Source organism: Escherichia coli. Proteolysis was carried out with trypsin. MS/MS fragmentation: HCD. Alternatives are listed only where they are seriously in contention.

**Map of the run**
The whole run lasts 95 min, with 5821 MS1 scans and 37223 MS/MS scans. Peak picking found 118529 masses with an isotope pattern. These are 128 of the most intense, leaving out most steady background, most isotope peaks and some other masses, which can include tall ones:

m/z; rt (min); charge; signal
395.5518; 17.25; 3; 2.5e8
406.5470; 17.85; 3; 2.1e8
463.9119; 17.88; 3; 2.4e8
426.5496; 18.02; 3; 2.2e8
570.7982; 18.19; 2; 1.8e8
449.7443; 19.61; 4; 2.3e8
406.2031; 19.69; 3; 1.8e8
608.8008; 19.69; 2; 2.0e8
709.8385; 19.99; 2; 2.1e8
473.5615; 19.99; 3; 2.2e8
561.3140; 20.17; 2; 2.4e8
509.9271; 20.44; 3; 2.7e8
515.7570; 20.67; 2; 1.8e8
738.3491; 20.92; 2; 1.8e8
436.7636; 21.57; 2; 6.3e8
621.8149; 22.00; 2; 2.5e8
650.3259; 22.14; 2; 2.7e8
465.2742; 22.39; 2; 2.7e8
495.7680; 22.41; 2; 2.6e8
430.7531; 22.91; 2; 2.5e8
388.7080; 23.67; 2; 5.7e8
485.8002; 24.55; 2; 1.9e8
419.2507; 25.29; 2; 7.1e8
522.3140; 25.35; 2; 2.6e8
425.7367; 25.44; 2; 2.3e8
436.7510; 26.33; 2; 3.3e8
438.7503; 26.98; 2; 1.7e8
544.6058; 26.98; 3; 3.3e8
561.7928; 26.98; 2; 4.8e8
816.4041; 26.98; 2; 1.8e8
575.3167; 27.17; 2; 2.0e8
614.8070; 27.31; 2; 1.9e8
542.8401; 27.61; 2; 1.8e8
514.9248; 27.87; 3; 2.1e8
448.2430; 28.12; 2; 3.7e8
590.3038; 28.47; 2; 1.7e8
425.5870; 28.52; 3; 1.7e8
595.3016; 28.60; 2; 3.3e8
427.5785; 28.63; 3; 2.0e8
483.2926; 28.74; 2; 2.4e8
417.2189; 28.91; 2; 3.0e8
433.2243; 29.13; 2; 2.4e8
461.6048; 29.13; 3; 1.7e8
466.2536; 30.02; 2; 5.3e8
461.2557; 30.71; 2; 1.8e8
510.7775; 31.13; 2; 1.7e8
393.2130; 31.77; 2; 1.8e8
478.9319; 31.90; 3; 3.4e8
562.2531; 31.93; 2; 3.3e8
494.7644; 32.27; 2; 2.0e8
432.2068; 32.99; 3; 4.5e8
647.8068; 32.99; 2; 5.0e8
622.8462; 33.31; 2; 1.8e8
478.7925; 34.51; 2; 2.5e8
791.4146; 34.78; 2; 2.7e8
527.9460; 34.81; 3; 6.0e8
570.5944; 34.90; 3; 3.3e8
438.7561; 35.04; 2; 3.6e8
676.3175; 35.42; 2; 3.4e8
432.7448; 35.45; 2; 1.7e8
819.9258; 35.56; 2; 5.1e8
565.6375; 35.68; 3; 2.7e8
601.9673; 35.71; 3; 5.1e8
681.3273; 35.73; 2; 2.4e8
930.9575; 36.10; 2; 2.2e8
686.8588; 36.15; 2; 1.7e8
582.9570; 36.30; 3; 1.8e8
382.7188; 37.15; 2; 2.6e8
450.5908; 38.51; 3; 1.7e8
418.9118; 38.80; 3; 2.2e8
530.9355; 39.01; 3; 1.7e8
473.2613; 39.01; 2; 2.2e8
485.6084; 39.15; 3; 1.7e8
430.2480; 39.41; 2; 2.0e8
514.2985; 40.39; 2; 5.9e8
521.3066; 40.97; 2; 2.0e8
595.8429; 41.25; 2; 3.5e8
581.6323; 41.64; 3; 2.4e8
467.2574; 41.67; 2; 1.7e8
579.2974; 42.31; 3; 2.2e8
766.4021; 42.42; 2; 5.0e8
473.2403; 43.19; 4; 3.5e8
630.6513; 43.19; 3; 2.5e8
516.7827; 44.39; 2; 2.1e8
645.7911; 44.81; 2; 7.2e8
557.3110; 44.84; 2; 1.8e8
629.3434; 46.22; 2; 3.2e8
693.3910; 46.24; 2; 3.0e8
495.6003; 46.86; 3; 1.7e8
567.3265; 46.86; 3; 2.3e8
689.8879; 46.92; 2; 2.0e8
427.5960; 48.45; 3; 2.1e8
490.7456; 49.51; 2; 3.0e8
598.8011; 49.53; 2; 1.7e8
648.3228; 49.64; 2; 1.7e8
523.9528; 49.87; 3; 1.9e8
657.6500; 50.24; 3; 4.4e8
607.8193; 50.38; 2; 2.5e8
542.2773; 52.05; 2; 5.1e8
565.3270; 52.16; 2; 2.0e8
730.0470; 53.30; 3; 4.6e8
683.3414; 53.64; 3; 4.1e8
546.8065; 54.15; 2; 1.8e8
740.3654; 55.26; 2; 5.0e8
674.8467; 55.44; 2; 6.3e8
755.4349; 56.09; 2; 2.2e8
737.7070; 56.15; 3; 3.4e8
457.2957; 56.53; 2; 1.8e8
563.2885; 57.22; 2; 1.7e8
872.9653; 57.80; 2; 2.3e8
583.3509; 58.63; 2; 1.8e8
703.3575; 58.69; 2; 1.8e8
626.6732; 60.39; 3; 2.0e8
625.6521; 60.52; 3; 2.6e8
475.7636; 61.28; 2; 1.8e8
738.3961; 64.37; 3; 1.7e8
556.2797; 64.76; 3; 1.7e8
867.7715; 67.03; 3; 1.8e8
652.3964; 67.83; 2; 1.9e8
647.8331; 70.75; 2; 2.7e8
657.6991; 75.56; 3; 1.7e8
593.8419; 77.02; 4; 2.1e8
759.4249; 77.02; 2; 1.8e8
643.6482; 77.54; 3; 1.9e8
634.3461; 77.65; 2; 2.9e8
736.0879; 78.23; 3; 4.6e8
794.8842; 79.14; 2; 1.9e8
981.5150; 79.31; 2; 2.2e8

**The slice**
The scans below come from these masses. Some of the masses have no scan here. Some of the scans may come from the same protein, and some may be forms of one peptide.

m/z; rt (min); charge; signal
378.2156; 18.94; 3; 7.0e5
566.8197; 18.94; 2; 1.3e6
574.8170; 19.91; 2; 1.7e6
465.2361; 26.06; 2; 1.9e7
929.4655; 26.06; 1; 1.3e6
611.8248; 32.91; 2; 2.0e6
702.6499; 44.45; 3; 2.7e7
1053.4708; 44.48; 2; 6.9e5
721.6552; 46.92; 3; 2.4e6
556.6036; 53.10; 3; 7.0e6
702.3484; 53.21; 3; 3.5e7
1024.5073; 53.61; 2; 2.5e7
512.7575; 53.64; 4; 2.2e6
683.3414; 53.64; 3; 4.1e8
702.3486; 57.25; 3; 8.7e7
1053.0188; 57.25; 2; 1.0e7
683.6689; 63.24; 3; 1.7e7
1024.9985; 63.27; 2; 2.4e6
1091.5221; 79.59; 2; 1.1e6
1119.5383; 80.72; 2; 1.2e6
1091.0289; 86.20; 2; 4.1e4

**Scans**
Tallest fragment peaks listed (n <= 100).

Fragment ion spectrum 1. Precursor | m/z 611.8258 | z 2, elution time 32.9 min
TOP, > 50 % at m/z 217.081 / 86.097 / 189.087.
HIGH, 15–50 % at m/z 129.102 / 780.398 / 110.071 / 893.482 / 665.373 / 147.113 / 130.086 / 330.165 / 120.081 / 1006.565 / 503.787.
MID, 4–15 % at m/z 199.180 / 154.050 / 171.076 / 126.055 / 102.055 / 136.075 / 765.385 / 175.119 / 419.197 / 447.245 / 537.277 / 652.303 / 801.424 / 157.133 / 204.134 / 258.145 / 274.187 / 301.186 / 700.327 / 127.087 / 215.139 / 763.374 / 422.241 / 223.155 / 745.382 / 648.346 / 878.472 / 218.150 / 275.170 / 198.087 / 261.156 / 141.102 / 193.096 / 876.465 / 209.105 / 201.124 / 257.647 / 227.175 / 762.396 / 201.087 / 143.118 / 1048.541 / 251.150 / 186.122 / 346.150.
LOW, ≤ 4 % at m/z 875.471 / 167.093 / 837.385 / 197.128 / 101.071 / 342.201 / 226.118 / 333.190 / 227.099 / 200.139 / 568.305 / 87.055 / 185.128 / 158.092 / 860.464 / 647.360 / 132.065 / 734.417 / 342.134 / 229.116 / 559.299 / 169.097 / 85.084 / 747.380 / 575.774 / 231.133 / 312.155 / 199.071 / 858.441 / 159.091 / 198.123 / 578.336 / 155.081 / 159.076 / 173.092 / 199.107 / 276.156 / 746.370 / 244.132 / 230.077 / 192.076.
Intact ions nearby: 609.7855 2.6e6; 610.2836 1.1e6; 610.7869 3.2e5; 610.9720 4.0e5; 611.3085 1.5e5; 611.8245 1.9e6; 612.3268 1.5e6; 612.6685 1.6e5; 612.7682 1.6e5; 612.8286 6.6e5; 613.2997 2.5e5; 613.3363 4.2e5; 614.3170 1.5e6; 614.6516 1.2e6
Peptide call: SELLDSRFGAK
Confidence: very high, 99%
From: Glutamate decarboxylase beta (gadB, P69911) (or a close relative)
Peak labels: 86.097 = Imm-L/I, 102.055 = Imm-E, 120.081 = Imm-F, 129.102 = y1-H2O, 130.086 = y1-NH3, 147.113 = y1, 189.087 = a2, 199.071 = b2-H2O, 199.180 = int(LL-CO), 200.139 = y2-H2O, 201.124 = y2-NH3, 217.081 = b2, 218.150 = y2, 227.175 = int(LL), 229.116 = int(LD), 258.145 = y3-NH3, 275.170 = y3, 312.155 = b3-H2O, 330.165 = b3, 333.190 = y6^2, 342.201 = int(LLD), 422.241 = y4, 447.245 = y8^2, 503.787 = y9^2, 559.299 = y10-H2O^2, 568.305 = y10^2, 578.336 = y5, 647.360 = y6-H2O, 648.346 = y6-NH3, 665.373 = y6, 763.374 = y7-NH3, 780.398 = y7, 875.471 = y8-H2O, 893.482 = y8, 1006.565 = y9

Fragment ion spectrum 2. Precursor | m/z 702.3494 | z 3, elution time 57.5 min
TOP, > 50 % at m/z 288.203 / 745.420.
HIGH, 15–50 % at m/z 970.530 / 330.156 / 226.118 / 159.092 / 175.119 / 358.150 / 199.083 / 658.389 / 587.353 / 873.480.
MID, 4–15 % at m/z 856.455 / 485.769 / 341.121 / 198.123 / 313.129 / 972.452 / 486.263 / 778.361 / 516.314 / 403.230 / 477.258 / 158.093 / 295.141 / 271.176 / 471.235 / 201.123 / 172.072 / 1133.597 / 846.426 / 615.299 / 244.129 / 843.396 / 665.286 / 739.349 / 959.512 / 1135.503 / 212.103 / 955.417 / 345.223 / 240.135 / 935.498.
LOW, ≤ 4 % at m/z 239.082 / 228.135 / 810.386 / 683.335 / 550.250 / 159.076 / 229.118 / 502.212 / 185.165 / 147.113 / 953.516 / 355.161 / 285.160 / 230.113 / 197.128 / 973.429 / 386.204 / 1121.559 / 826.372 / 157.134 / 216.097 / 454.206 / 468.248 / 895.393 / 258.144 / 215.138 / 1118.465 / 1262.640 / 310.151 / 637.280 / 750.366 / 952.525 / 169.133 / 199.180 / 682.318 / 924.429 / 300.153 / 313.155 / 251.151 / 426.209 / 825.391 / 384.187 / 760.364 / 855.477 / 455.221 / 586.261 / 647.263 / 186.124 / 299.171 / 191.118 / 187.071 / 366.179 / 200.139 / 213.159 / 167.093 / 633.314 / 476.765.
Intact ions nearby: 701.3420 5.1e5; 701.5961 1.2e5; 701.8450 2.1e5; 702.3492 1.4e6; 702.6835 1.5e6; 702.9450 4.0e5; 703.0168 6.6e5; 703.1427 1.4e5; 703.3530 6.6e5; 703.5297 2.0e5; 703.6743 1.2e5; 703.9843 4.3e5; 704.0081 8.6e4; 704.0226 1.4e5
Peptide call: [Carbamidomethyl]-NWIDKEEYPQSAAIDLR
Confidence: high, 90%
From: Glutamate decarboxylase beta (gadB, P69911) (or a close relative)
Peak labels: 158.093 = y1-NH3, 159.076 = int(SA), 159.092 = Imm-W, 172.072 = b1, 175.119 = y1, 198.123 = int(PQ-CO), 201.123 = int(ID-CO), 212.103 = int(SAA-H2O), 216.097 = int(QS), 226.118 = int(PQ), 229.118 = int(ID), 230.113 = int(SAA), 240.135 = int(KE-H2O), 244.129 = int(DK), 258.144 = int(KE), 271.176 = y2-NH3, 288.203 = y2, 300.153 = int(AID), 330.156 = a2, 341.121 = b2-NH3, 358.150 = b2, 384.187 = int(PQSA), 386.204 = y3-NH3, 403.230 = y3, 454.206 = b3-NH3, 471.235 = b3, 476.765 = y9-H2O^2, 477.258 = y9-NH3^2, 485.769 = y9^2, 502.212 = int(DKEE), 516.314 = y4, 550.250 = int(KEEY), 586.261 = b4, 587.353 = y5, 658.389 = y6, 745.420 = y7, 825.391 = b6-H2O, 826.372 = b6-NH3, 843.396 = b6, 855.477 = y8-H2O, 856.455 = y8-NH3, 873.480 = y8, 952.525 = y9-H2O, 955.417 = b7-NH3, 970.530 = y9, 972.452 = b7, 1133.597 = y10, 1135.503 = b8, 1262.640 = y11

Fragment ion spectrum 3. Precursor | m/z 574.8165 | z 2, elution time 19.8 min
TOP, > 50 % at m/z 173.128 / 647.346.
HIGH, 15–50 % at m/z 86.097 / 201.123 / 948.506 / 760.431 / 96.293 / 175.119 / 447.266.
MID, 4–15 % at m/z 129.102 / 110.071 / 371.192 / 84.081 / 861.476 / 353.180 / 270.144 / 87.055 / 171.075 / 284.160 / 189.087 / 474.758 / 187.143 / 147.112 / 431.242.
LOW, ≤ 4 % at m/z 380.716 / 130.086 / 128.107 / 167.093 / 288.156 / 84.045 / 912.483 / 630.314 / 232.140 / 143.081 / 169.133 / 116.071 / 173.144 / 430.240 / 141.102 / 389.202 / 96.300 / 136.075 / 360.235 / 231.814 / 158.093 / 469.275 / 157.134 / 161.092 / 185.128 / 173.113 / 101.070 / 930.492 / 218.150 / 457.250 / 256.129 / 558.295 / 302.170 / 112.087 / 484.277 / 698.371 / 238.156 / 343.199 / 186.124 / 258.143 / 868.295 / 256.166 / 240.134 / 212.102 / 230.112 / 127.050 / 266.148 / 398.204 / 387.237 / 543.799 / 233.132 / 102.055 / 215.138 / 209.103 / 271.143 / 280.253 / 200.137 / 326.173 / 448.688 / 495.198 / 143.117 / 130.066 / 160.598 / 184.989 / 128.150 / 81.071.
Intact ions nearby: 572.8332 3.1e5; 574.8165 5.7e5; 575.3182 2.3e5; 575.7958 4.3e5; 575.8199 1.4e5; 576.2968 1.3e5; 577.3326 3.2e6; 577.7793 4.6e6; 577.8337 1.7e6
Peptide call: SISTIAESK[Carbamidomethyl]R
Confidence: moderate, 75%
From: Glutamate decarboxylase beta (gadB, P69911), if the peptide is right
Peak labels: 84.045 = Imm-E-H2O, 86.097 = Imm-L/I, 102.055 = Imm-E, 112.087 = Imm-R-NH3, 157.134 = int(IA-CO), 158.093 = y1-NH3, 161.092 = int(ST-CO), 171.075 = int(ST-H2O), 173.128 = a2, 175.119 = y1, 185.128 = int(IA), 187.143 = int(TI-CO), 189.087 = int(ST), 201.123 = b2, 215.138 = int(TI), 270.144 = b3-H2O, 284.160 = int(IST-H2O), 288.156 = b3, 302.170 = int(IST), 360.235 = y2, 371.192 = b4-H2O, 380.716 = y6^2, 389.202 = b4, 430.240 = y3-NH3, 431.242 = y7^2, 447.266 = y3, 474.758 = y8^2, 484.277 = b5-H2O, 558.295 = y4-H2O, 630.314 = y5-NH3, 647.346 = y5, 760.431 = y6, 861.476 = y7, 930.492 = y8-H2O, 948.506 = y8

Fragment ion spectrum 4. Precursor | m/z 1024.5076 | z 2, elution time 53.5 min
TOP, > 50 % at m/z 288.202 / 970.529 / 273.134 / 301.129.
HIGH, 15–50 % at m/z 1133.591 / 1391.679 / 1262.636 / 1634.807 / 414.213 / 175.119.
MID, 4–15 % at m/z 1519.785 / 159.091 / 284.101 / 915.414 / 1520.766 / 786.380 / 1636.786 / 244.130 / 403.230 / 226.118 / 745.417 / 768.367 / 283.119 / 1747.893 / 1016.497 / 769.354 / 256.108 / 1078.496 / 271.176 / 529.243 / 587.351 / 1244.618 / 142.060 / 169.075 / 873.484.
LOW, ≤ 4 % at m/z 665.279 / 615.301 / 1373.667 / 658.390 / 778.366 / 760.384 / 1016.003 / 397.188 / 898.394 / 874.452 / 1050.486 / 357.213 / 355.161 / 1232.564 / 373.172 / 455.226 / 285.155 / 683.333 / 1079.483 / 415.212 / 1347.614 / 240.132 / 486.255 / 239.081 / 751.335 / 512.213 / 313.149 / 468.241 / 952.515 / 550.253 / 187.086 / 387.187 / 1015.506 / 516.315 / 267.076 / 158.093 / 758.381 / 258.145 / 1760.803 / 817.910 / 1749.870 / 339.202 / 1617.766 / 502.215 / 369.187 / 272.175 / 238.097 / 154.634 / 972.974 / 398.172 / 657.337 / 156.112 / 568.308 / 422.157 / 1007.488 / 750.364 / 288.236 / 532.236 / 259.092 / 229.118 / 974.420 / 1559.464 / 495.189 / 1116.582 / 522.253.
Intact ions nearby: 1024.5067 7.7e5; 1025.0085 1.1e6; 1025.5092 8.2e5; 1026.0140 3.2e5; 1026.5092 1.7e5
Relative to scan 2, the neutral mass is about 57.03 Da lighter. The peaks in common include that scan's y4, y5, y6, y7, y8, y9, y10 and y11. Moved by the same mass: scan 2's b2 to 301.129, b3 to 414.213, b4 to 529.243, b6 to 786.380, b7 to 915.414.
Peptide call: NWIDKEEYPQSAAIDLR
Confidence: very high, 99%
From: Glutamate decarboxylase beta (gadB, P69911) (or a close relative)
Peak labels: 158.093 = y1-NH3, 159.091 = Imm-W, 175.119 = y1, 226.118 = int(PQ), 229.118 = int(ID), 244.130 = int(DK), 258.145 = int(KE), 259.092 = int(EE), 271.176 = y2-NH3, 273.134 = a2, 283.119 = b2-H2O, 284.101 = b2-NH3, 288.202 = y2, 301.129 = b2, 313.149 = int(PQS), 355.161 = int(DKE-H2O), 357.213 = int(IDK), 373.172 = int(DKE), 387.187 = int(KEE), 397.188 = b3-NH3, 403.230 = y3, 414.213 = b3, 422.157 = int(EEY), 455.226 = int(PQSAA), 486.255 = int(IDKE), 502.215 = int(DKEE), 512.213 = b4-NH3, 516.315 = y4, 529.243 = b4, 550.253 = int(KEEY), 568.308 = int(PQSAAI), 587.351 = y5, 657.337 = b5, 658.390 = y6, 745.417 = y7, 758.381 = a6, 760.384 = y13^2, 768.367 = b6-H2O, 769.354 = b6-NH3, 786.380 = b6, 817.910 = y14^2, 873.484 = y8, 874.452 = y15^2, 898.394 = b7-NH3, 915.414 = b7, 952.515 = y9-H2O, 970.529 = y9, 1015.506 = prec-H2O^2, 1016.003 = prec-NH3^2, 1016.497 = prec-NH3^2 M+1, 1050.486 = a8, 1078.496 = b8, 1116.582 = y10-NH3, 1133.591 = y10, 1244.618 = y11-H2O, 1262.636 = y11, 1373.667 = y12-H2O, 1391.679 = y12, 1519.785 = y13, 1617.766 = y14-NH3, 1634.807 = y14, 1747.893 = y15, 1760.803 = b15

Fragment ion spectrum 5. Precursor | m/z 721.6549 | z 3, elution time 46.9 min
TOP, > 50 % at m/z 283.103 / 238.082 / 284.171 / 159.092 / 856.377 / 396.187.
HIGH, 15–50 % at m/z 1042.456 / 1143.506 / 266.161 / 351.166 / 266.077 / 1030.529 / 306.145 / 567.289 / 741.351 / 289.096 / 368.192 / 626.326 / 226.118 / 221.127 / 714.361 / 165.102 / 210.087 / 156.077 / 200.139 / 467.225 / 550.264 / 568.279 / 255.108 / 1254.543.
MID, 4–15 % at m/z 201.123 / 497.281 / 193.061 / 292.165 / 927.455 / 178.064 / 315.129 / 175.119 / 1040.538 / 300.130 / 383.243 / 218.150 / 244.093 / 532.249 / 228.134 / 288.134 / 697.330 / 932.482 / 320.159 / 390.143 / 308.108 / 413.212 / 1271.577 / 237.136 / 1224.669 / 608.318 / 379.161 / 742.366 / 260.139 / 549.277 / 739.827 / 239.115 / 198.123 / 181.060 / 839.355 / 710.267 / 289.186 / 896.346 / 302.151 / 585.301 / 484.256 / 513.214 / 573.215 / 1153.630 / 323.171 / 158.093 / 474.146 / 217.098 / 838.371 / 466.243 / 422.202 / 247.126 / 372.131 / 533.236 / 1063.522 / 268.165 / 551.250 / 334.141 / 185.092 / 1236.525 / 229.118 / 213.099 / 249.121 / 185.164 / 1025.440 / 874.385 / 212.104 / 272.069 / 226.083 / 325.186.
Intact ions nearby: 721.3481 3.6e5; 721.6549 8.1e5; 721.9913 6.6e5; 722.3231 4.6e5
Peptide call: [Carbamidomethyl]-QNLATFC[Carbamidomethyl]QTWDDENVHK
Confidence: low, 60%
From: Glutamate decarboxylase beta (gadB, P69911) (or a close relative), if the peptide is right
Peak labels: 158.093 = a1, 159.092 = Imm-W, 200.139 = int(NL-CO), 221.127 = int(TF-CO), 226.083 = int(EN-H2O), 228.134 = int(NL), 237.136 = int(VH), 244.093 = int(EN), 249.121 = int(TF), 260.139 = int(TW-CO), 266.161 = y2-H2O, 283.103 = b2-NH3, 284.171 = y2, 288.134 = int(TW), 289.096 = int(C[Carbamidomethyl]Q), 300.130 = b2, 302.151 = int(ATF-H2O), 308.108 = int(FC[Carbamidomethyl]), 320.159 = int(ATF), 372.131 = int(C[Carbamidomethyl]QT-H2O), 383.243 = y3, 390.143 = int(C[Carbamidomethyl]QT), 396.187 = b3-NH3, 413.212 = b3, 466.243 = b4-H2O, 467.225 = b4-NH3, 474.146 = int(DDEN), 484.256 = b4, 497.281 = y4, 513.214 = y8-NH3^2, 567.289 = b5-H2O, 568.279 = b5-NH3, 585.301 = b5, 608.318 = y5-H2O, 626.326 = y5, 714.361 = b6-H2O, 741.351 = y6, 838.371 = y7-H2O, 839.355 = y7-NH3, 856.377 = y7, 874.385 = b7-H2O, 1025.440 = y8-NH3, 1042.456 = y8, 1143.506 = y9, 1254.543 = y10-NH3, 1271.577 = y10

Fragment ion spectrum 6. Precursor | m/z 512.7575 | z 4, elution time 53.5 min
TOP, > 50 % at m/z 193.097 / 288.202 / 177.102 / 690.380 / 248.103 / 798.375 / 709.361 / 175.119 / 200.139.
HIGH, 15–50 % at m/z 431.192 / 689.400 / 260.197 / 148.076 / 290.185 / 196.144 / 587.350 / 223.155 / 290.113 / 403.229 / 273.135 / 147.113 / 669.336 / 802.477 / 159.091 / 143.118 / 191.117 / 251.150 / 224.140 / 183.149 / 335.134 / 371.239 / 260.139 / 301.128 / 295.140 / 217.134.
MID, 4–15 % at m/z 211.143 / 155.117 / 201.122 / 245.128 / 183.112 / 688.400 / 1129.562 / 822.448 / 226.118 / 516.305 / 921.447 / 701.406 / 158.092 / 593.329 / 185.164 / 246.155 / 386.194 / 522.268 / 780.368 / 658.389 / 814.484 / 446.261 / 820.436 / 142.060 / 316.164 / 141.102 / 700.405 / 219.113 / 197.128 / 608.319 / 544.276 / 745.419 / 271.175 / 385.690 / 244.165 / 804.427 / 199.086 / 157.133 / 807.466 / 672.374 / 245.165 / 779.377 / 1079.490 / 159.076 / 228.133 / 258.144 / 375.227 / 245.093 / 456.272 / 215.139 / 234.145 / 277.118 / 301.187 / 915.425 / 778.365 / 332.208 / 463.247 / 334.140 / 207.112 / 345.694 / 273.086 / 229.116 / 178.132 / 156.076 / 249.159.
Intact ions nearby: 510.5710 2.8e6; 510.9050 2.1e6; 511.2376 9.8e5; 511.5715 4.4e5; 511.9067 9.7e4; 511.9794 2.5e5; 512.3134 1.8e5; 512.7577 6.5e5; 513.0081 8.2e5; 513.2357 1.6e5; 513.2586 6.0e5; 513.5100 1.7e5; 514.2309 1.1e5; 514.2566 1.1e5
Same neutral mass as scan 4, in a different charge state and at about the same time. Recurring here: that scan's b2, b7, y1, y2, y3, y5, y6 and y7.
Peptide call: NWIDKEEYPQSAAIDLR
Confidence: very high, 99%
From: Glutamate decarboxylase beta (gadB, P69911) (or a close relative)
Peak labels: 158.092 = y1-NH3, 159.091 = Imm-W, 175.119 = y1, 271.175 = y2-NH3, 273.135 = a2, 288.202 = y2, 301.128 = b2, 403.229 = y3, 587.350 = y5, 658.389 = y6, 745.419 = y7, 915.425 = b7

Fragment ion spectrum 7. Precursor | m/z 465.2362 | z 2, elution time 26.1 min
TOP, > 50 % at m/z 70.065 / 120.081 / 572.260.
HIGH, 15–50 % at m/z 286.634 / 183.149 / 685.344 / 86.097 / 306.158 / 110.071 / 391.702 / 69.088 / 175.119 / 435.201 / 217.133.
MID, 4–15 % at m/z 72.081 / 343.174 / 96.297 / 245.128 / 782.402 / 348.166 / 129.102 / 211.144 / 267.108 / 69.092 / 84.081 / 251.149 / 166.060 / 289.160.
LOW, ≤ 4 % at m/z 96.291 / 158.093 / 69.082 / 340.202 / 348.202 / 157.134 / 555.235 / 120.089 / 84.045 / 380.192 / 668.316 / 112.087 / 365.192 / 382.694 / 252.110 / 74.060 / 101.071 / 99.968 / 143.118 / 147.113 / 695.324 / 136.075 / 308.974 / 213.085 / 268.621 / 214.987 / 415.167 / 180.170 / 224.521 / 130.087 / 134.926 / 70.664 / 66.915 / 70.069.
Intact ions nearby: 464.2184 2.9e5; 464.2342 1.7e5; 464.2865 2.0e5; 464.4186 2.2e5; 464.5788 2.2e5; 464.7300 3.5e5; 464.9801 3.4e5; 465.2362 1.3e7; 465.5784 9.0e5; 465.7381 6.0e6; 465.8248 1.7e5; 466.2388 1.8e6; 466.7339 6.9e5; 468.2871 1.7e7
Peptide call: FPLHEMR
Confidence: very high, 99%
From: Glutamate decarboxylase beta (gadB, P69911) (or a close relative)
Peak labels: 70.065 = Imm-P, 84.045 = Imm-E-H2O, 86.097 = Imm-L/I, 110.071 = Imm-H, 112.087 = Imm-R-NH3, 120.081 = Imm-F, 158.093 = y1-NH3, 175.119 = y1, 183.149 = int(PL-CO), 211.144 = int(PL), 217.133 = a2, 245.128 = b2, 251.149 = int(LH), 267.108 = int(HE), 286.634 = y4^2, 306.158 = y2, 340.202 = b3-H2O, 343.174 = y5^2, 348.202 = int(PLH), 380.192 = int(LHE), 382.694 = y6-H2O^2, 391.702 = y6^2, 435.201 = y3, 555.235 = y4-NH3, 572.260 = y4, 668.316 = y5-NH3, 685.344 = y5, 782.402 = y6

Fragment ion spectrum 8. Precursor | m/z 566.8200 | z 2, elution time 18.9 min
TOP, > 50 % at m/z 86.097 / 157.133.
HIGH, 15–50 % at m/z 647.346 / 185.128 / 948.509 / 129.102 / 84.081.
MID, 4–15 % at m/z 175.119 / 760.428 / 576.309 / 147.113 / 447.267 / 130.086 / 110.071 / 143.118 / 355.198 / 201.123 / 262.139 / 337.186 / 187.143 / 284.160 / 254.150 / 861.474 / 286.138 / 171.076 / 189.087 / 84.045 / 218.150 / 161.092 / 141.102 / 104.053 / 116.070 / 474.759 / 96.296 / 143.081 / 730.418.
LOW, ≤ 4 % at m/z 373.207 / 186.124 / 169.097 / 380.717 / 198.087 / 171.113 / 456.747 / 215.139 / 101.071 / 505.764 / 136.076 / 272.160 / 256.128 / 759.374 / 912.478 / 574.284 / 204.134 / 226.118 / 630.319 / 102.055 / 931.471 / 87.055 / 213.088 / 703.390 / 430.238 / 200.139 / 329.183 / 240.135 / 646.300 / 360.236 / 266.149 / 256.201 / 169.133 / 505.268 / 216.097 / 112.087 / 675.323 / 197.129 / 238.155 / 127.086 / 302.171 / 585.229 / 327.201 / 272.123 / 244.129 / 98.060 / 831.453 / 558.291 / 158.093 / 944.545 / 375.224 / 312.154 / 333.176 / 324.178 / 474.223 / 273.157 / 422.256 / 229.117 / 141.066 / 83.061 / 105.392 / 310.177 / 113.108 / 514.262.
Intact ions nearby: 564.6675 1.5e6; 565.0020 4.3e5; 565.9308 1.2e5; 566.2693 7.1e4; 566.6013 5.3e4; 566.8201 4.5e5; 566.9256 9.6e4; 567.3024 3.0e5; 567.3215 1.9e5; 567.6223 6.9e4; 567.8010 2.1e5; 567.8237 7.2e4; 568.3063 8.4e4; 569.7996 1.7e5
Peptide call: AISTIAESK[Carbamidomethyl]R
Confidence: high, 90%
From: a variant or close relative of Glutamate decarboxylase beta (gadB, P69911)
Peak labels: 84.045 = Imm-E-H2O, 86.097 = Imm-L/I, 102.055 = Imm-E, 112.087 = Imm-R-NH3, 157.133 = a2, 158.093 = y1-NH3, 161.092 = int(ST-CO), 171.076 = int(ST-H2O), 175.119 = y1, 185.128 = b2, 187.143 = int(TI-CO), 189.087 = int(ST), 197.129 = int(TI-H2O), 201.123 = int(IS), 215.139 = int(TI), 254.150 = b3-H2O, 272.160 = b3, 273.157 = int(SK[Carbamidomethyl]), 284.160 = int(IST-H2O), 302.171 = int(IST), 324.178 = y5^2, 355.198 = b4-H2O, 360.236 = y2, 373.207 = b4, 380.717 = y6^2, 430.238 = y3-NH3, 447.267 = y3, 474.759 = y8^2, 558.291 = y4-H2O, 576.309 = y4, 630.319 = y5-NH3, 647.346 = y5, 760.428 = y6, 861.474 = y7, 931.471 = y8-NH3, 948.509 = y8

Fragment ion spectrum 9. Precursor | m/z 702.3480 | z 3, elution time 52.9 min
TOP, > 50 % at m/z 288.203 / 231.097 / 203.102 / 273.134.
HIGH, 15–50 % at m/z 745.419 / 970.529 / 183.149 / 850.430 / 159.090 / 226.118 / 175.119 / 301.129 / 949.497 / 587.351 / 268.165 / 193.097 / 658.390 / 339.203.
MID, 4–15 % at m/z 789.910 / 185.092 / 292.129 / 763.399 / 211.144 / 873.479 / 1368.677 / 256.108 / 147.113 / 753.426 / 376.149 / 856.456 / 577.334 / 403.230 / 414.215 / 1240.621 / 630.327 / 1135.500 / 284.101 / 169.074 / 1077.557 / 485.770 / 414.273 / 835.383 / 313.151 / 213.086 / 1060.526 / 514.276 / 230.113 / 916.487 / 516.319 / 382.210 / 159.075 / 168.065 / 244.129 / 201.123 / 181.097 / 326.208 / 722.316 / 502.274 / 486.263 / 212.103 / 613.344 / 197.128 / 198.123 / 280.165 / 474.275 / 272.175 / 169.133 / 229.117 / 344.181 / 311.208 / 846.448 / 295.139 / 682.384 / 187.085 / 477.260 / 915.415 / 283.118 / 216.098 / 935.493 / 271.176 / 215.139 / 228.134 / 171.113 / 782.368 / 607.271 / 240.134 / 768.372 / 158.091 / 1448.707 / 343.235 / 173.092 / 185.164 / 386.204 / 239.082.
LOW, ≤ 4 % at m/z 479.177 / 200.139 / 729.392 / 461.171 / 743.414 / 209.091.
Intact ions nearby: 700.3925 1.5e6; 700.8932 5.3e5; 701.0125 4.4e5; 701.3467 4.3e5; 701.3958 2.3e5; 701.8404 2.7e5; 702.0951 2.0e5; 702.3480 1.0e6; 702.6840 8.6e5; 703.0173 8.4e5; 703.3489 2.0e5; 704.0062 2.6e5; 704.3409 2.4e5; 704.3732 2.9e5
Peptide call: NWIDKEE[Carbamidomethyl]YPQSAAIDLR
Confidence: low, 40%
Other possibilities: NWIDKE[Carbamidomethyl]EYPQSAAIDLR [very low, 10%]; NWIDK[Carbamidomethyl]EEYPQSAAIDLR [very low, 5%]
From: Glutamate decarboxylase beta (gadB, P69911) (or a close relative), if the peptide is right
Peak labels for the first candidate: 158.091 = y1-NH3, 159.090 = Imm-W, 175.119 = y1, 212.103 = int(SAA-H2O), 230.113 = int(SAA), 271.176 = y2-NH3, 273.134 = a2, 283.118 = b2-H2O, 284.101 = b2-NH3, 288.203 = y2, 295.139 = int(PQS-H2O), 301.129 = b2, 313.151 = int(PQS), 386.204 = y3-NH3, 403.230 = y3, 414.215 = b3, 477.260 = y9-NH3^2, 479.177 = int(EE[Carbamidomethyl]Y), 485.770 = y9^2, 516.319 = y4, 587.351 = y5, 607.271 = int(KEE[Carbamidomethyl]Y), 658.390 = y6, 745.419 = y7, 768.372 = b6-H2O, 856.456 = y8-NH3, 873.479 = y8, 970.529 = y9, 1135.500 = b8, 1448.707 = y12

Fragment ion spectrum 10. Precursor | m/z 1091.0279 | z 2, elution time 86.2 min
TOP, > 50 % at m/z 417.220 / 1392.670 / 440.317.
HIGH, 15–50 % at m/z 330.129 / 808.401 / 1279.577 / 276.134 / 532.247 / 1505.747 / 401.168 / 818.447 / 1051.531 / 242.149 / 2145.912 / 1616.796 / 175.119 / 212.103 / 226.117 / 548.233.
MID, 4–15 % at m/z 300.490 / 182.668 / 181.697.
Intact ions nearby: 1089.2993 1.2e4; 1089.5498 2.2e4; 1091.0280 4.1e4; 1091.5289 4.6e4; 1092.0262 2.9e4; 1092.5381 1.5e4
Peptide call: DDVAFQIINDELYLDGNAR
Confidence: very high, 99%
From: Glutamate decarboxylase beta (gadB, P69911) (or a close relative)
Peak labels: 175.119 = y1, 242.149 = int(QI), 276.134 = int(FQ), 330.129 = b3, 401.168 = b4, 417.220 = y4, 532.247 = y5, 548.233 = b5, 808.401 = y7, 1279.577 = y11, 1392.670 = y12, 1505.747 = y13, 1616.796 = y14-NH3

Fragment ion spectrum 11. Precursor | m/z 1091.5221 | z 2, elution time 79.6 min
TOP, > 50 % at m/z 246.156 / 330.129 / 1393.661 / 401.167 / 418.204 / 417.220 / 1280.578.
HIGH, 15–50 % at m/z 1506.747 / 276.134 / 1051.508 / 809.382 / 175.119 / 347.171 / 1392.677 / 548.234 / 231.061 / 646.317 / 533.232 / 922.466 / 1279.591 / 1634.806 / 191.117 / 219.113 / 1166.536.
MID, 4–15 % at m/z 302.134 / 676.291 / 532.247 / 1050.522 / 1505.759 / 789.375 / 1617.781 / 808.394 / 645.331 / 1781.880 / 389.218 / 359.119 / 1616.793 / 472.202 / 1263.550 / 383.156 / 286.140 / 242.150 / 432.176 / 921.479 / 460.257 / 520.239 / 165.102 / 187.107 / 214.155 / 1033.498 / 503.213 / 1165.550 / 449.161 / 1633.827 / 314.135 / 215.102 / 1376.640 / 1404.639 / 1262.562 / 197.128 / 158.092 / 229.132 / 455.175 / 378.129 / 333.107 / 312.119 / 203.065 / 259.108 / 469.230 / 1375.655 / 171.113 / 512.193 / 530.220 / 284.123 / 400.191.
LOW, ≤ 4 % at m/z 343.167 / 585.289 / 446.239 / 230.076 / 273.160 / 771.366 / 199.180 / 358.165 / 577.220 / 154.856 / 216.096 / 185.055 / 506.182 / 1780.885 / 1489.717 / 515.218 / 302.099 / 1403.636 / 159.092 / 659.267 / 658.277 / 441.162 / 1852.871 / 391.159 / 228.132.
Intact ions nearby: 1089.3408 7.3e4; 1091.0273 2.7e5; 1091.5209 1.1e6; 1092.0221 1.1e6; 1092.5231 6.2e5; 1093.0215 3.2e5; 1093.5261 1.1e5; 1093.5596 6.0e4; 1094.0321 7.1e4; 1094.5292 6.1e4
Against scan 10, this peptide measures about 0.99 Da heavier. Shared peaks include that scan's b3, b4, b5 and y1. Shifted by that mass: scan 10's y4 to 418.204, y5 to 533.232, y7 to 809.382, y11 to 1280.578, y12 to 1393.661.
Peptide call: DDVAFQIINDELYLDGN[Deamidated]AR
Confidence: high, 95%
From: Glutamate decarboxylase beta (gadB, P69911) (or a close relative)
Peak labels: 158.092 = y1-NH3, 171.113 = int(VA), 175.119 = y1, 187.107 = int(DV-CO), 191.117 = int(AF-CO), 203.065 = a2, 214.155 = int(QI-CO), 215.102 = int(DV), 219.113 = int(AF), 229.132 = y2-NH3, 230.076 = int(ND), 231.061 = b2, 242.150 = int(QI), 246.156 = y2, 276.134 = int(FQ), 286.140 = int(DVA), 302.134 = a3, 312.119 = b3-H2O, 330.129 = b3, 347.171 = int(AFQ), 359.119 = int(NDE), 383.156 = b4-H2O, 389.218 = int(FQI), 400.191 = y4-H2O, 401.167 = b4, 418.204 = y4, 446.239 = int(VAFQ), 460.257 = int(AFQI), 472.202 = int(INDE), 515.218 = y5-H2O, 520.239 = a5, 530.220 = b5-H2O, 533.232 = y5, 548.234 = b5, 646.317 = y6, 658.277 = b6-H2O, 659.267 = b6-NH3, 676.291 = b6, 771.366 = b7-H2O, 789.375 = b7, 809.382 = y7, 922.466 = y8, 1033.498 = y9-H2O, 1051.508 = y9, 1166.536 = y10, 1262.562 = y11-H2O, 1263.550 = y11-NH3, 1280.578 = y11, 1375.655 = y12-H2O, 1376.640 = y12-NH3, 1393.661 = y12, 1489.717 = y13-NH3, 1506.747 = y13, 1616.793 = y14-H2O, 1617.781 = y14-NH3, 1634.806 = y14, 1781.880 = y15

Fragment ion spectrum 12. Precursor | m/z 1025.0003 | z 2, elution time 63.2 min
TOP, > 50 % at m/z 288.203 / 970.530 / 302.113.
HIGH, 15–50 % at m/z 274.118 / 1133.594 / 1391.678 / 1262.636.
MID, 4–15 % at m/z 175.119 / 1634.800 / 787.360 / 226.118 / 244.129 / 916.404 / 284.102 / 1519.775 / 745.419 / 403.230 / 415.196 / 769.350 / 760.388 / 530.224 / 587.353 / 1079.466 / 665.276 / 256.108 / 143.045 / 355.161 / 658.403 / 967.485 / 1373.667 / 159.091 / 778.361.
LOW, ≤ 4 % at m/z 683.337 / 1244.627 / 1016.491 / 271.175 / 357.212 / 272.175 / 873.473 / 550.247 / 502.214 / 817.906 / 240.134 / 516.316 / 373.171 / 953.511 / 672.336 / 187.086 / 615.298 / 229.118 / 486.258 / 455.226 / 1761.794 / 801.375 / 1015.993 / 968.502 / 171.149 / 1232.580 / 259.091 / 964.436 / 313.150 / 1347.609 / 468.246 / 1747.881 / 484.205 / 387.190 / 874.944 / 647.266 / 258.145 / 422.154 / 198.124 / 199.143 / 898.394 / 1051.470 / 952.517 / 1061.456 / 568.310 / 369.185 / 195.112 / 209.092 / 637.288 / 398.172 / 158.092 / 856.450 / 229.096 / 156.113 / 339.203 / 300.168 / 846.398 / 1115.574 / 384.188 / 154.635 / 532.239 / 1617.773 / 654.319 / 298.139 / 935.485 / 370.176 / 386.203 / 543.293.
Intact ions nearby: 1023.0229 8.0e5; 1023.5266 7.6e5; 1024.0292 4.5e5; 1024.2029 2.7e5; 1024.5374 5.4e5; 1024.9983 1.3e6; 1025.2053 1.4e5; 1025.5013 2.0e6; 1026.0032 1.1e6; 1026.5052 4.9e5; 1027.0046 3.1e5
Relative to scan 6, this peptide measures about 0.99 Da heavier. The peaks in common include scan 6's y1, y2, y3, y5 and y7. Moved by the same mass: that scan's b2 to 302.113, b7 to 916.404.
Peptide call: N[Deamidated]WIDKEEYPQSAAIDLR
Confidence: very high, 99%
From: Glutamate decarboxylase beta (gadB, P69911) (or a close relative)
Peak labels: 158.092 = y1-NH3, 159.091 = Imm-W, 175.119 = y1, 198.124 = int(PQ-CO), 226.118 = int(PQ), 229.118 = int(ID), 240.134 = int(KE-H2O), 244.129 = int(DK), 258.145 = int(KE), 259.091 = int(EE), 271.175 = y2-NH3, 272.175 = int(WI-CO), 274.118 = a2, 284.102 = b2-H2O, 288.203 = y2, 300.168 = int(WI), 302.113 = b2, 313.150 = int(PQS), 355.161 = int(DKE-H2O), 357.212 = int(IDK), 373.171 = int(DKE), 384.188 = int(PQSA), 386.203 = y3-NH3, 398.172 = b3-NH3, 403.230 = y3, 415.196 = b3, 422.154 = int(EEY), 455.226 = int(PQSAA), 486.258 = int(IDKE), 502.214 = int(DKEE), 516.316 = y4, 530.224 = b4, 543.293 = int(WIDK), 550.247 = int(KEEY), 568.310 = int(PQSAAI), 587.353 = y5, 745.419 = y7, 760.388 = y13^2, 769.350 = b6-H2O, 787.360 = b6, 817.906 = y14^2, 856.450 = y8-NH3, 873.473 = y8, 898.394 = b7-H2O, 916.404 = b7, 952.517 = y9-H2O, 953.511 = y9-NH3, 967.485 = y16^2, 970.530 = y9, 1015.993 = prec-H2O^2, 1016.491 = prec-NH3^2, 1051.470 = a8, 1061.456 = b8-H2O, 1079.466 = b8, 1115.574 = y10-H2O, 1133.594 = y10, 1244.627 = y11-H2O, 1262.636 = y11, 1373.667 = y12-H2O, 1391.678 = y12, 1519.775 = y13, 1617.773 = y14-NH3, 1634.800 = y14, 1747.881 = y15, 1761.794 = b15

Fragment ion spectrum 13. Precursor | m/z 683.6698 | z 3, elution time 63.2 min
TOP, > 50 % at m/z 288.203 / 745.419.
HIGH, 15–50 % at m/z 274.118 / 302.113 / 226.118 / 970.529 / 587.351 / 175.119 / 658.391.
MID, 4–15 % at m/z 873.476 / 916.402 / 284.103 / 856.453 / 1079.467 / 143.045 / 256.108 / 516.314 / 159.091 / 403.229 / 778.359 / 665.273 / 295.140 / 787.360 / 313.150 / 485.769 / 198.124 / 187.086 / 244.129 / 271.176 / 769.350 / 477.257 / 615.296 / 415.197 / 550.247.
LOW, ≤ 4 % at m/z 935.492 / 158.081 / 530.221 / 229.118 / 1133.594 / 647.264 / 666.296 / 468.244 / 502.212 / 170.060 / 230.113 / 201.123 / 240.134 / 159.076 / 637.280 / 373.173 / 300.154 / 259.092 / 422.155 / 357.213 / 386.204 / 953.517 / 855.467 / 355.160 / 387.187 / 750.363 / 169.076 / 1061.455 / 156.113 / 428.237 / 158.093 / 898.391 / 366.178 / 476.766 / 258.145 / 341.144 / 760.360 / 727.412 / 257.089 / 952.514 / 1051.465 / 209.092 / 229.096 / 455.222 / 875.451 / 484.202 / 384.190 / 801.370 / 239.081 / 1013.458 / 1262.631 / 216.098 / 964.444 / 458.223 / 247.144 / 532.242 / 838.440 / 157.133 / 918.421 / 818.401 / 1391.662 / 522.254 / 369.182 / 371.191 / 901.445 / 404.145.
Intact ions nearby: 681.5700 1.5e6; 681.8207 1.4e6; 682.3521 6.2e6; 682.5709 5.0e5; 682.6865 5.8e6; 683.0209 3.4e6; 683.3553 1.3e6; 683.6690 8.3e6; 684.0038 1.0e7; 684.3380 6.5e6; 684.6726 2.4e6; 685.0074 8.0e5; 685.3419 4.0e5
Same neutral mass as scan 12, at another charge and at about the same time. The peaks in common include scan 12's y3, y4, y5, y7, y8, y9, y10 and y11.
Peptide call: N[Deamidated]WIDKEEYPQSAAIDLR
Confidence: very high, 99%
From: Glutamate decarboxylase beta (gadB, P69911) (or a close relative)
Peak labels: 158.093 = y1-NH3, 159.076 = int(SA), 159.091 = Imm-W, 175.119 = y1, 198.124 = int(PQ-CO), 201.123 = int(ID-CO), 216.098 = int(QS), 226.118 = int(PQ), 229.118 = int(ID), 230.113 = int(SAA), 240.134 = int(KE-H2O), 244.129 = int(DK), 258.145 = int(KE), 259.092 = int(EE), 271.176 = y2-NH3, 274.118 = a2, 284.103 = b2-H2O, 288.203 = y2, 295.140 = int(PQS-H2O), 300.154 = int(AID), 302.113 = b2, 313.150 = int(PQS), 355.160 = int(DKE-H2O), 357.213 = int(IDK), 371.191 = int(AAID), 373.173 = int(DKE), 384.190 = int(PQSA), 386.204 = y3-NH3, 387.187 = int(KEE), 403.229 = y3, 404.145 = int(EEY-H2O), 415.197 = b3, 422.155 = int(EEY), 428.237 = y8-H2O^2, 455.222 = int(PQSAA), 476.766 = y9-H2O^2, 477.257 = y9-NH3^2, 485.769 = y9^2, 502.212 = int(DKEE), 516.314 = y4, 530.221 = b4, 550.247 = int(KEEY), 587.351 = y5, 658.391 = y6, 727.412 = y7-H2O, 745.419 = y7, 769.350 = b6-H2O, 787.360 = b6, 855.467 = y8-H2O, 856.453 = y8-NH3, 873.476 = y8, 898.391 = b7-H2O, 916.402 = b7, 952.514 = y9-H2O, 970.529 = y9, 1051.465 = a8, 1061.455 = b8-H2O, 1079.467 = b8, 1133.594 = y10, 1262.631 = y11

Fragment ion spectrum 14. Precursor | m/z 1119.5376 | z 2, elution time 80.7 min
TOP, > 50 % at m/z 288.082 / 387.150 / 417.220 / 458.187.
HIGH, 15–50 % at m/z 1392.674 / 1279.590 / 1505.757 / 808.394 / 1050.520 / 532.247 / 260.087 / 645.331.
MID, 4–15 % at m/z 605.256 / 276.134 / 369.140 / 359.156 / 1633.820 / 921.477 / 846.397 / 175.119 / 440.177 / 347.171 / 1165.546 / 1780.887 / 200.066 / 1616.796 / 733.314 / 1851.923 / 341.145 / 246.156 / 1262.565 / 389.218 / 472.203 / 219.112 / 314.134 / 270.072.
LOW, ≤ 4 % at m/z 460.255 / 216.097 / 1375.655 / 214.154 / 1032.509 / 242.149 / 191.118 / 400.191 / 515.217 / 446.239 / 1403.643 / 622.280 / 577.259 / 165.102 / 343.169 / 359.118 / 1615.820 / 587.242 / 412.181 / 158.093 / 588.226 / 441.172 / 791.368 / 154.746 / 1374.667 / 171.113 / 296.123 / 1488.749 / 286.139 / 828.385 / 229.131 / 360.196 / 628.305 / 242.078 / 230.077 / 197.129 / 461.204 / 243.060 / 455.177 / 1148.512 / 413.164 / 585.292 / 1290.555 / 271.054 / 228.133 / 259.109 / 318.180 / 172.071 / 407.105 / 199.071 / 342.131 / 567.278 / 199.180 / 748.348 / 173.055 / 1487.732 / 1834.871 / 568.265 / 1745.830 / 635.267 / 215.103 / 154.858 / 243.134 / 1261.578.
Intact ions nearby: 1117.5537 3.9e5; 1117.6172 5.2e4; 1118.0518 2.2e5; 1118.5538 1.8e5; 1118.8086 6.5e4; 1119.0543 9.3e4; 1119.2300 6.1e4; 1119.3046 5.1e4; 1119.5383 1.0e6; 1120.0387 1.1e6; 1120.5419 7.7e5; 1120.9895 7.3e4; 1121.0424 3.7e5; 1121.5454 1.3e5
Against scan 10, this peptide measures about 57.02 Da heavier. The peaks in common include scan 10's y1, y4, y5, y7, y11, y12 and y13. Moved by the same mass: scan 10's b3 to 387.150, b4 to 458.187, b5 to 605.256.
Peptide call: [Carbamidomethyl]-DDVAFQIINDELYLDGNAR
Confidence: high, 85%
From: Glutamate decarboxylase beta (gadB, P69911) (or a close relative)
Peak labels: 158.093 = y1-NH3, 171.113 = int(VA), 172.071 = int(GN), 173.055 = b1, 175.119 = y1, 191.118 = int(AF-CO), 214.154 = int(QI-CO), 215.103 = int(DV), 219.112 = int(AF), 228.133 = int(IN), 229.131 = y2-NH3, 230.077 = int(ND), 242.149 = int(QI), 243.134 = int(EL), 246.156 = y2, 260.087 = a2, 270.072 = b2-H2O, 276.134 = int(FQ), 286.139 = int(DVA), 288.082 = b2, 318.180 = int(VAF), 343.169 = y3-NH3, 347.171 = int(AFQ), 359.118 = int(NDE), 359.156 = a3, 360.196 = y3, 369.140 = b3-H2O, 387.150 = b3, 389.218 = int(FQI), 400.191 = y4-NH3, 417.220 = y4, 440.177 = b4-H2O, 446.239 = int(VAFQ), 458.187 = b4, 460.255 = int(AFQI), 472.203 = int(INDE), 515.217 = y5-NH3, 532.247 = y5, 577.259 = a5, 587.242 = b5-H2O, 605.256 = b5, 628.305 = y6-NH3, 645.331 = y6, 733.314 = b6, 791.368 = y7-NH3, 808.394 = y7, 828.385 = b7-H2O, 846.397 = b7, 921.477 = y8, 1032.509 = y9-H2O, 1050.520 = y9, 1148.512 = y10-NH3, 1165.546 = y10, 1261.578 = y11-H2O, 1262.565 = y11-NH3, 1279.590 = y11, 1374.667 = y12-H2O, 1375.655 = y12-NH3, 1392.674 = y12, 1505.757 = y13, 1616.796 = y14-NH3, 1633.820 = y14, 1780.887 = y15, 1851.923 = y16

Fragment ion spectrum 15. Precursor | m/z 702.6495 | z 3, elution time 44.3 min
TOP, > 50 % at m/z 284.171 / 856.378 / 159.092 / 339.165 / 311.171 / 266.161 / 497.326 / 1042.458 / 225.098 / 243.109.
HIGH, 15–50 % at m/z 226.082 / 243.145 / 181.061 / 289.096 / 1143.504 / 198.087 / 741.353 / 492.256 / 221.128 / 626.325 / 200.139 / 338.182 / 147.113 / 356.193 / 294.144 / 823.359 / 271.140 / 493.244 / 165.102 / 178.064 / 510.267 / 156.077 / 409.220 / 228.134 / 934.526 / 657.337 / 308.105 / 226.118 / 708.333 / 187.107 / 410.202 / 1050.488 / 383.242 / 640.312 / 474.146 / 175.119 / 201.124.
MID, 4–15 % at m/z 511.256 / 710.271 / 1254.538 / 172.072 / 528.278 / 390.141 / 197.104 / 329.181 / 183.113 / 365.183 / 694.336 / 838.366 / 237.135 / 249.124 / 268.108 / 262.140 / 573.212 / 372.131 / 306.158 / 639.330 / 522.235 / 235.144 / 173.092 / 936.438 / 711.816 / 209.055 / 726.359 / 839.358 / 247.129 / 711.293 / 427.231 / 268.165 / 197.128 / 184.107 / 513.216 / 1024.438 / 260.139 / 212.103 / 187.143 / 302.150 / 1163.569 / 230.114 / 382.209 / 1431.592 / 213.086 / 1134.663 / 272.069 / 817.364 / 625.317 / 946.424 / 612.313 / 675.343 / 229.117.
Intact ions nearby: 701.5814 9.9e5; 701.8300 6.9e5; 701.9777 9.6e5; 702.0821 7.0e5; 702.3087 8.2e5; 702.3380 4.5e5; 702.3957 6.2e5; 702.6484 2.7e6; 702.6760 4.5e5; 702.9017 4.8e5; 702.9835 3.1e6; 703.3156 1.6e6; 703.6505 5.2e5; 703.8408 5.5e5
Peptide call: QNLATFC[Carbamidomethyl]QTWDDENVHK
Confidence: very high, 99%
From: Glutamate decarboxylase beta (gadB, P69911) (or a close relative)
Peak labels: 147.113 = y1, 159.092 = Imm-W, 173.092 = int(AT), 200.139 = int(NL-CO), 212.103 = int(QT-H2O), 221.128 = int(TF-CO), 225.098 = b2-H2O, 226.082 = b2-NH3, 228.134 = int(NL), 230.114 = int(QT), 237.135 = int(VH), 243.109 = b2, 249.124 = int(TF), 266.161 = y2-H2O, 284.171 = y2, 289.096 = int(C[Carbamidomethyl]Q), 308.105 = int(FC[Carbamidomethyl]), 338.182 = b3-H2O, 339.165 = b3-NH3, 356.193 = b3, 372.131 = int(C[Carbamidomethyl]QT-H2O), 383.242 = y3, 390.141 = int(C[Carbamidomethyl]QT), 409.220 = b4-H2O, 410.202 = b4-NH3, 427.231 = b4, 474.146 = int(DDEN), 510.267 = b5-H2O, 513.216 = y8-NH3^2, 528.278 = b5, 626.325 = y5, 657.337 = b6-H2O, 675.343 = b6, 741.353 = y6, 817.364 = b7-H2O, 838.366 = y7-H2O, 839.358 = y7-NH3, 856.378 = y7, 1024.438 = y8-H2O, 1042.458 = y8, 1143.504 = y9, 1254.538 = y10-NH3, 1431.592 = y11

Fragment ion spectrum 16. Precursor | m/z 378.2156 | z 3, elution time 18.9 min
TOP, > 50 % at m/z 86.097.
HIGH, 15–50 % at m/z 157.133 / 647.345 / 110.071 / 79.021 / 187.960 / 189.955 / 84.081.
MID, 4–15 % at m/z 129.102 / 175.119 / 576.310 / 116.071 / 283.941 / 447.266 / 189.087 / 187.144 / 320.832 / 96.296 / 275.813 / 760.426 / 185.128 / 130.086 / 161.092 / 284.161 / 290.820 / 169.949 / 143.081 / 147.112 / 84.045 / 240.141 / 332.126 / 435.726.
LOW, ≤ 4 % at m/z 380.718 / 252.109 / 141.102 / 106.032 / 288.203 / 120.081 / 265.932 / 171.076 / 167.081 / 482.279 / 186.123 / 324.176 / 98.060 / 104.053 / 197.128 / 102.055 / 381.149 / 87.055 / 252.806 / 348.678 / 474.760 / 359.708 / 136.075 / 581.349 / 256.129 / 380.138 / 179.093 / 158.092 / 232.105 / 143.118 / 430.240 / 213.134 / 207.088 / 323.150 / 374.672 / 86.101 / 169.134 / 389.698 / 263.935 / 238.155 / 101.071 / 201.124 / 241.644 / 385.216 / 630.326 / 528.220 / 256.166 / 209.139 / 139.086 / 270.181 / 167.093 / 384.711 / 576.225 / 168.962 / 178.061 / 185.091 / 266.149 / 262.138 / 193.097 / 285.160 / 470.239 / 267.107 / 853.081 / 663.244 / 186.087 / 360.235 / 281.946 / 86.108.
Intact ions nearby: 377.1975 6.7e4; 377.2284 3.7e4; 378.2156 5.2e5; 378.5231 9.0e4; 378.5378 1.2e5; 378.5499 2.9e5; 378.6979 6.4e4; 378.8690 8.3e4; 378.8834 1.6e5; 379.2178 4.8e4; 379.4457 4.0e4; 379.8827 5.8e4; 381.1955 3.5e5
Same neutral mass as scan 8, at another charge and at about the same time. Recurring here: scan 8's y2, y3, y4, y5, y5^2, y6, y6^2 and y8^2.
Peptide call: AISTIAESK[Carbamidomethyl]R
Confidence: high, 90%
From: a variant or close relative of Glutamate decarboxylase beta (gadB, P69911)
Peak labels: 84.045 = Imm-E-H2O, 86.097 = Imm-L/I, 102.055 = Imm-E, 157.133 = a2, 158.092 = y1-NH3, 161.092 = int(ST-CO), 171.076 = int(ST-H2O), 175.119 = y1, 185.128 = b2, 189.087 = int(ST), 201.124 = int(IS), 324.176 = y5^2, 360.235 = y2, 380.718 = y6^2, 430.240 = y3-NH3, 447.266 = y3, 474.760 = y8^2, 576.310 = y4, 630.326 = y5-NH3, 647.345 = y5, 760.426 = y6

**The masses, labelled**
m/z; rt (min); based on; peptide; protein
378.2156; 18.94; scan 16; AISTIAESK[Carbamidomethyl]R; a variant or close relative of gadB
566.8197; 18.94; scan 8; AISTIAESK[Carbamidomethyl]R; a variant or close relative of gadB
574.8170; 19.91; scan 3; SISTIAESK[Carbamidomethyl]R (uncertain); gadB, if the peptide is right
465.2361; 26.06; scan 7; FPLHEMR; gadB (or a close relative)
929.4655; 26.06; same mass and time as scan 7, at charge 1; FPLHEMR; gadB (or a close relative)
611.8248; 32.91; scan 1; SELLDSRFGAK; gadB (or a close relative)
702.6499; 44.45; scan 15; QNLATFC[Carbamidomethyl]QTWDDENVHK; gadB (or a close relative)
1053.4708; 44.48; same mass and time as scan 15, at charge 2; QNLATFC[Carbamidomethyl]QTWDDENVHK; gadB (or a close relative)
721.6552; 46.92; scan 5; [Carbamidomethyl]-QNLATFC[Carbamidomethyl]QTWDDENVHK (uncertain); gadB (or a close relative), if the peptide is right
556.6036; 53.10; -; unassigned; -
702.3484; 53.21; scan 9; NWIDKEE[Carbamidomethyl]YPQSAAIDLR (only a guess); gadB (or a close relative), if the peptide is right
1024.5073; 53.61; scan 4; NWIDKEEYPQSAAIDLR; gadB (or a close relative)
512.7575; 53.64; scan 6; NWIDKEEYPQSAAIDLR; gadB (or a close relative)
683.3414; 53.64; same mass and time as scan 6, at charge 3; NWIDKEEYPQSAAIDLR; gadB (or a close relative)
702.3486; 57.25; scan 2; [Carbamidomethyl]-NWIDKEEYPQSAAIDLR; gadB (or a close relative)
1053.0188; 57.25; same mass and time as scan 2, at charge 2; [Carbamidomethyl]-NWIDKEEYPQSAAIDLR; gadB (or a close relative)
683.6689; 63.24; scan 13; N[Deamidated]WIDKEEYPQSAAIDLR; gadB (or a close relative)
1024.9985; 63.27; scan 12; N[Deamidated]WIDKEEYPQSAAIDLR; gadB (or a close relative)
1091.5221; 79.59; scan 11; DDVAFQIINDELYLDGN[Deamidated]AR; gadB (or a close relative)
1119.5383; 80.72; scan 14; [Carbamidomethyl]-DDVAFQIINDELYLDGNAR; gadB (or a close relative)
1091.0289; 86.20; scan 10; DDVAFQIINDELYLDGNAR; gadB (or a close relative)

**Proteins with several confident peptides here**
- Scans 1, 2, 4, 6, 7, 8, 10, 11, 12, 13, 14, 15 and 16: 6 peptides of Glutamate decarboxylase beta (gadB, P69911) or of its close relatives. Scans 3, 5 and 9 may belong here too.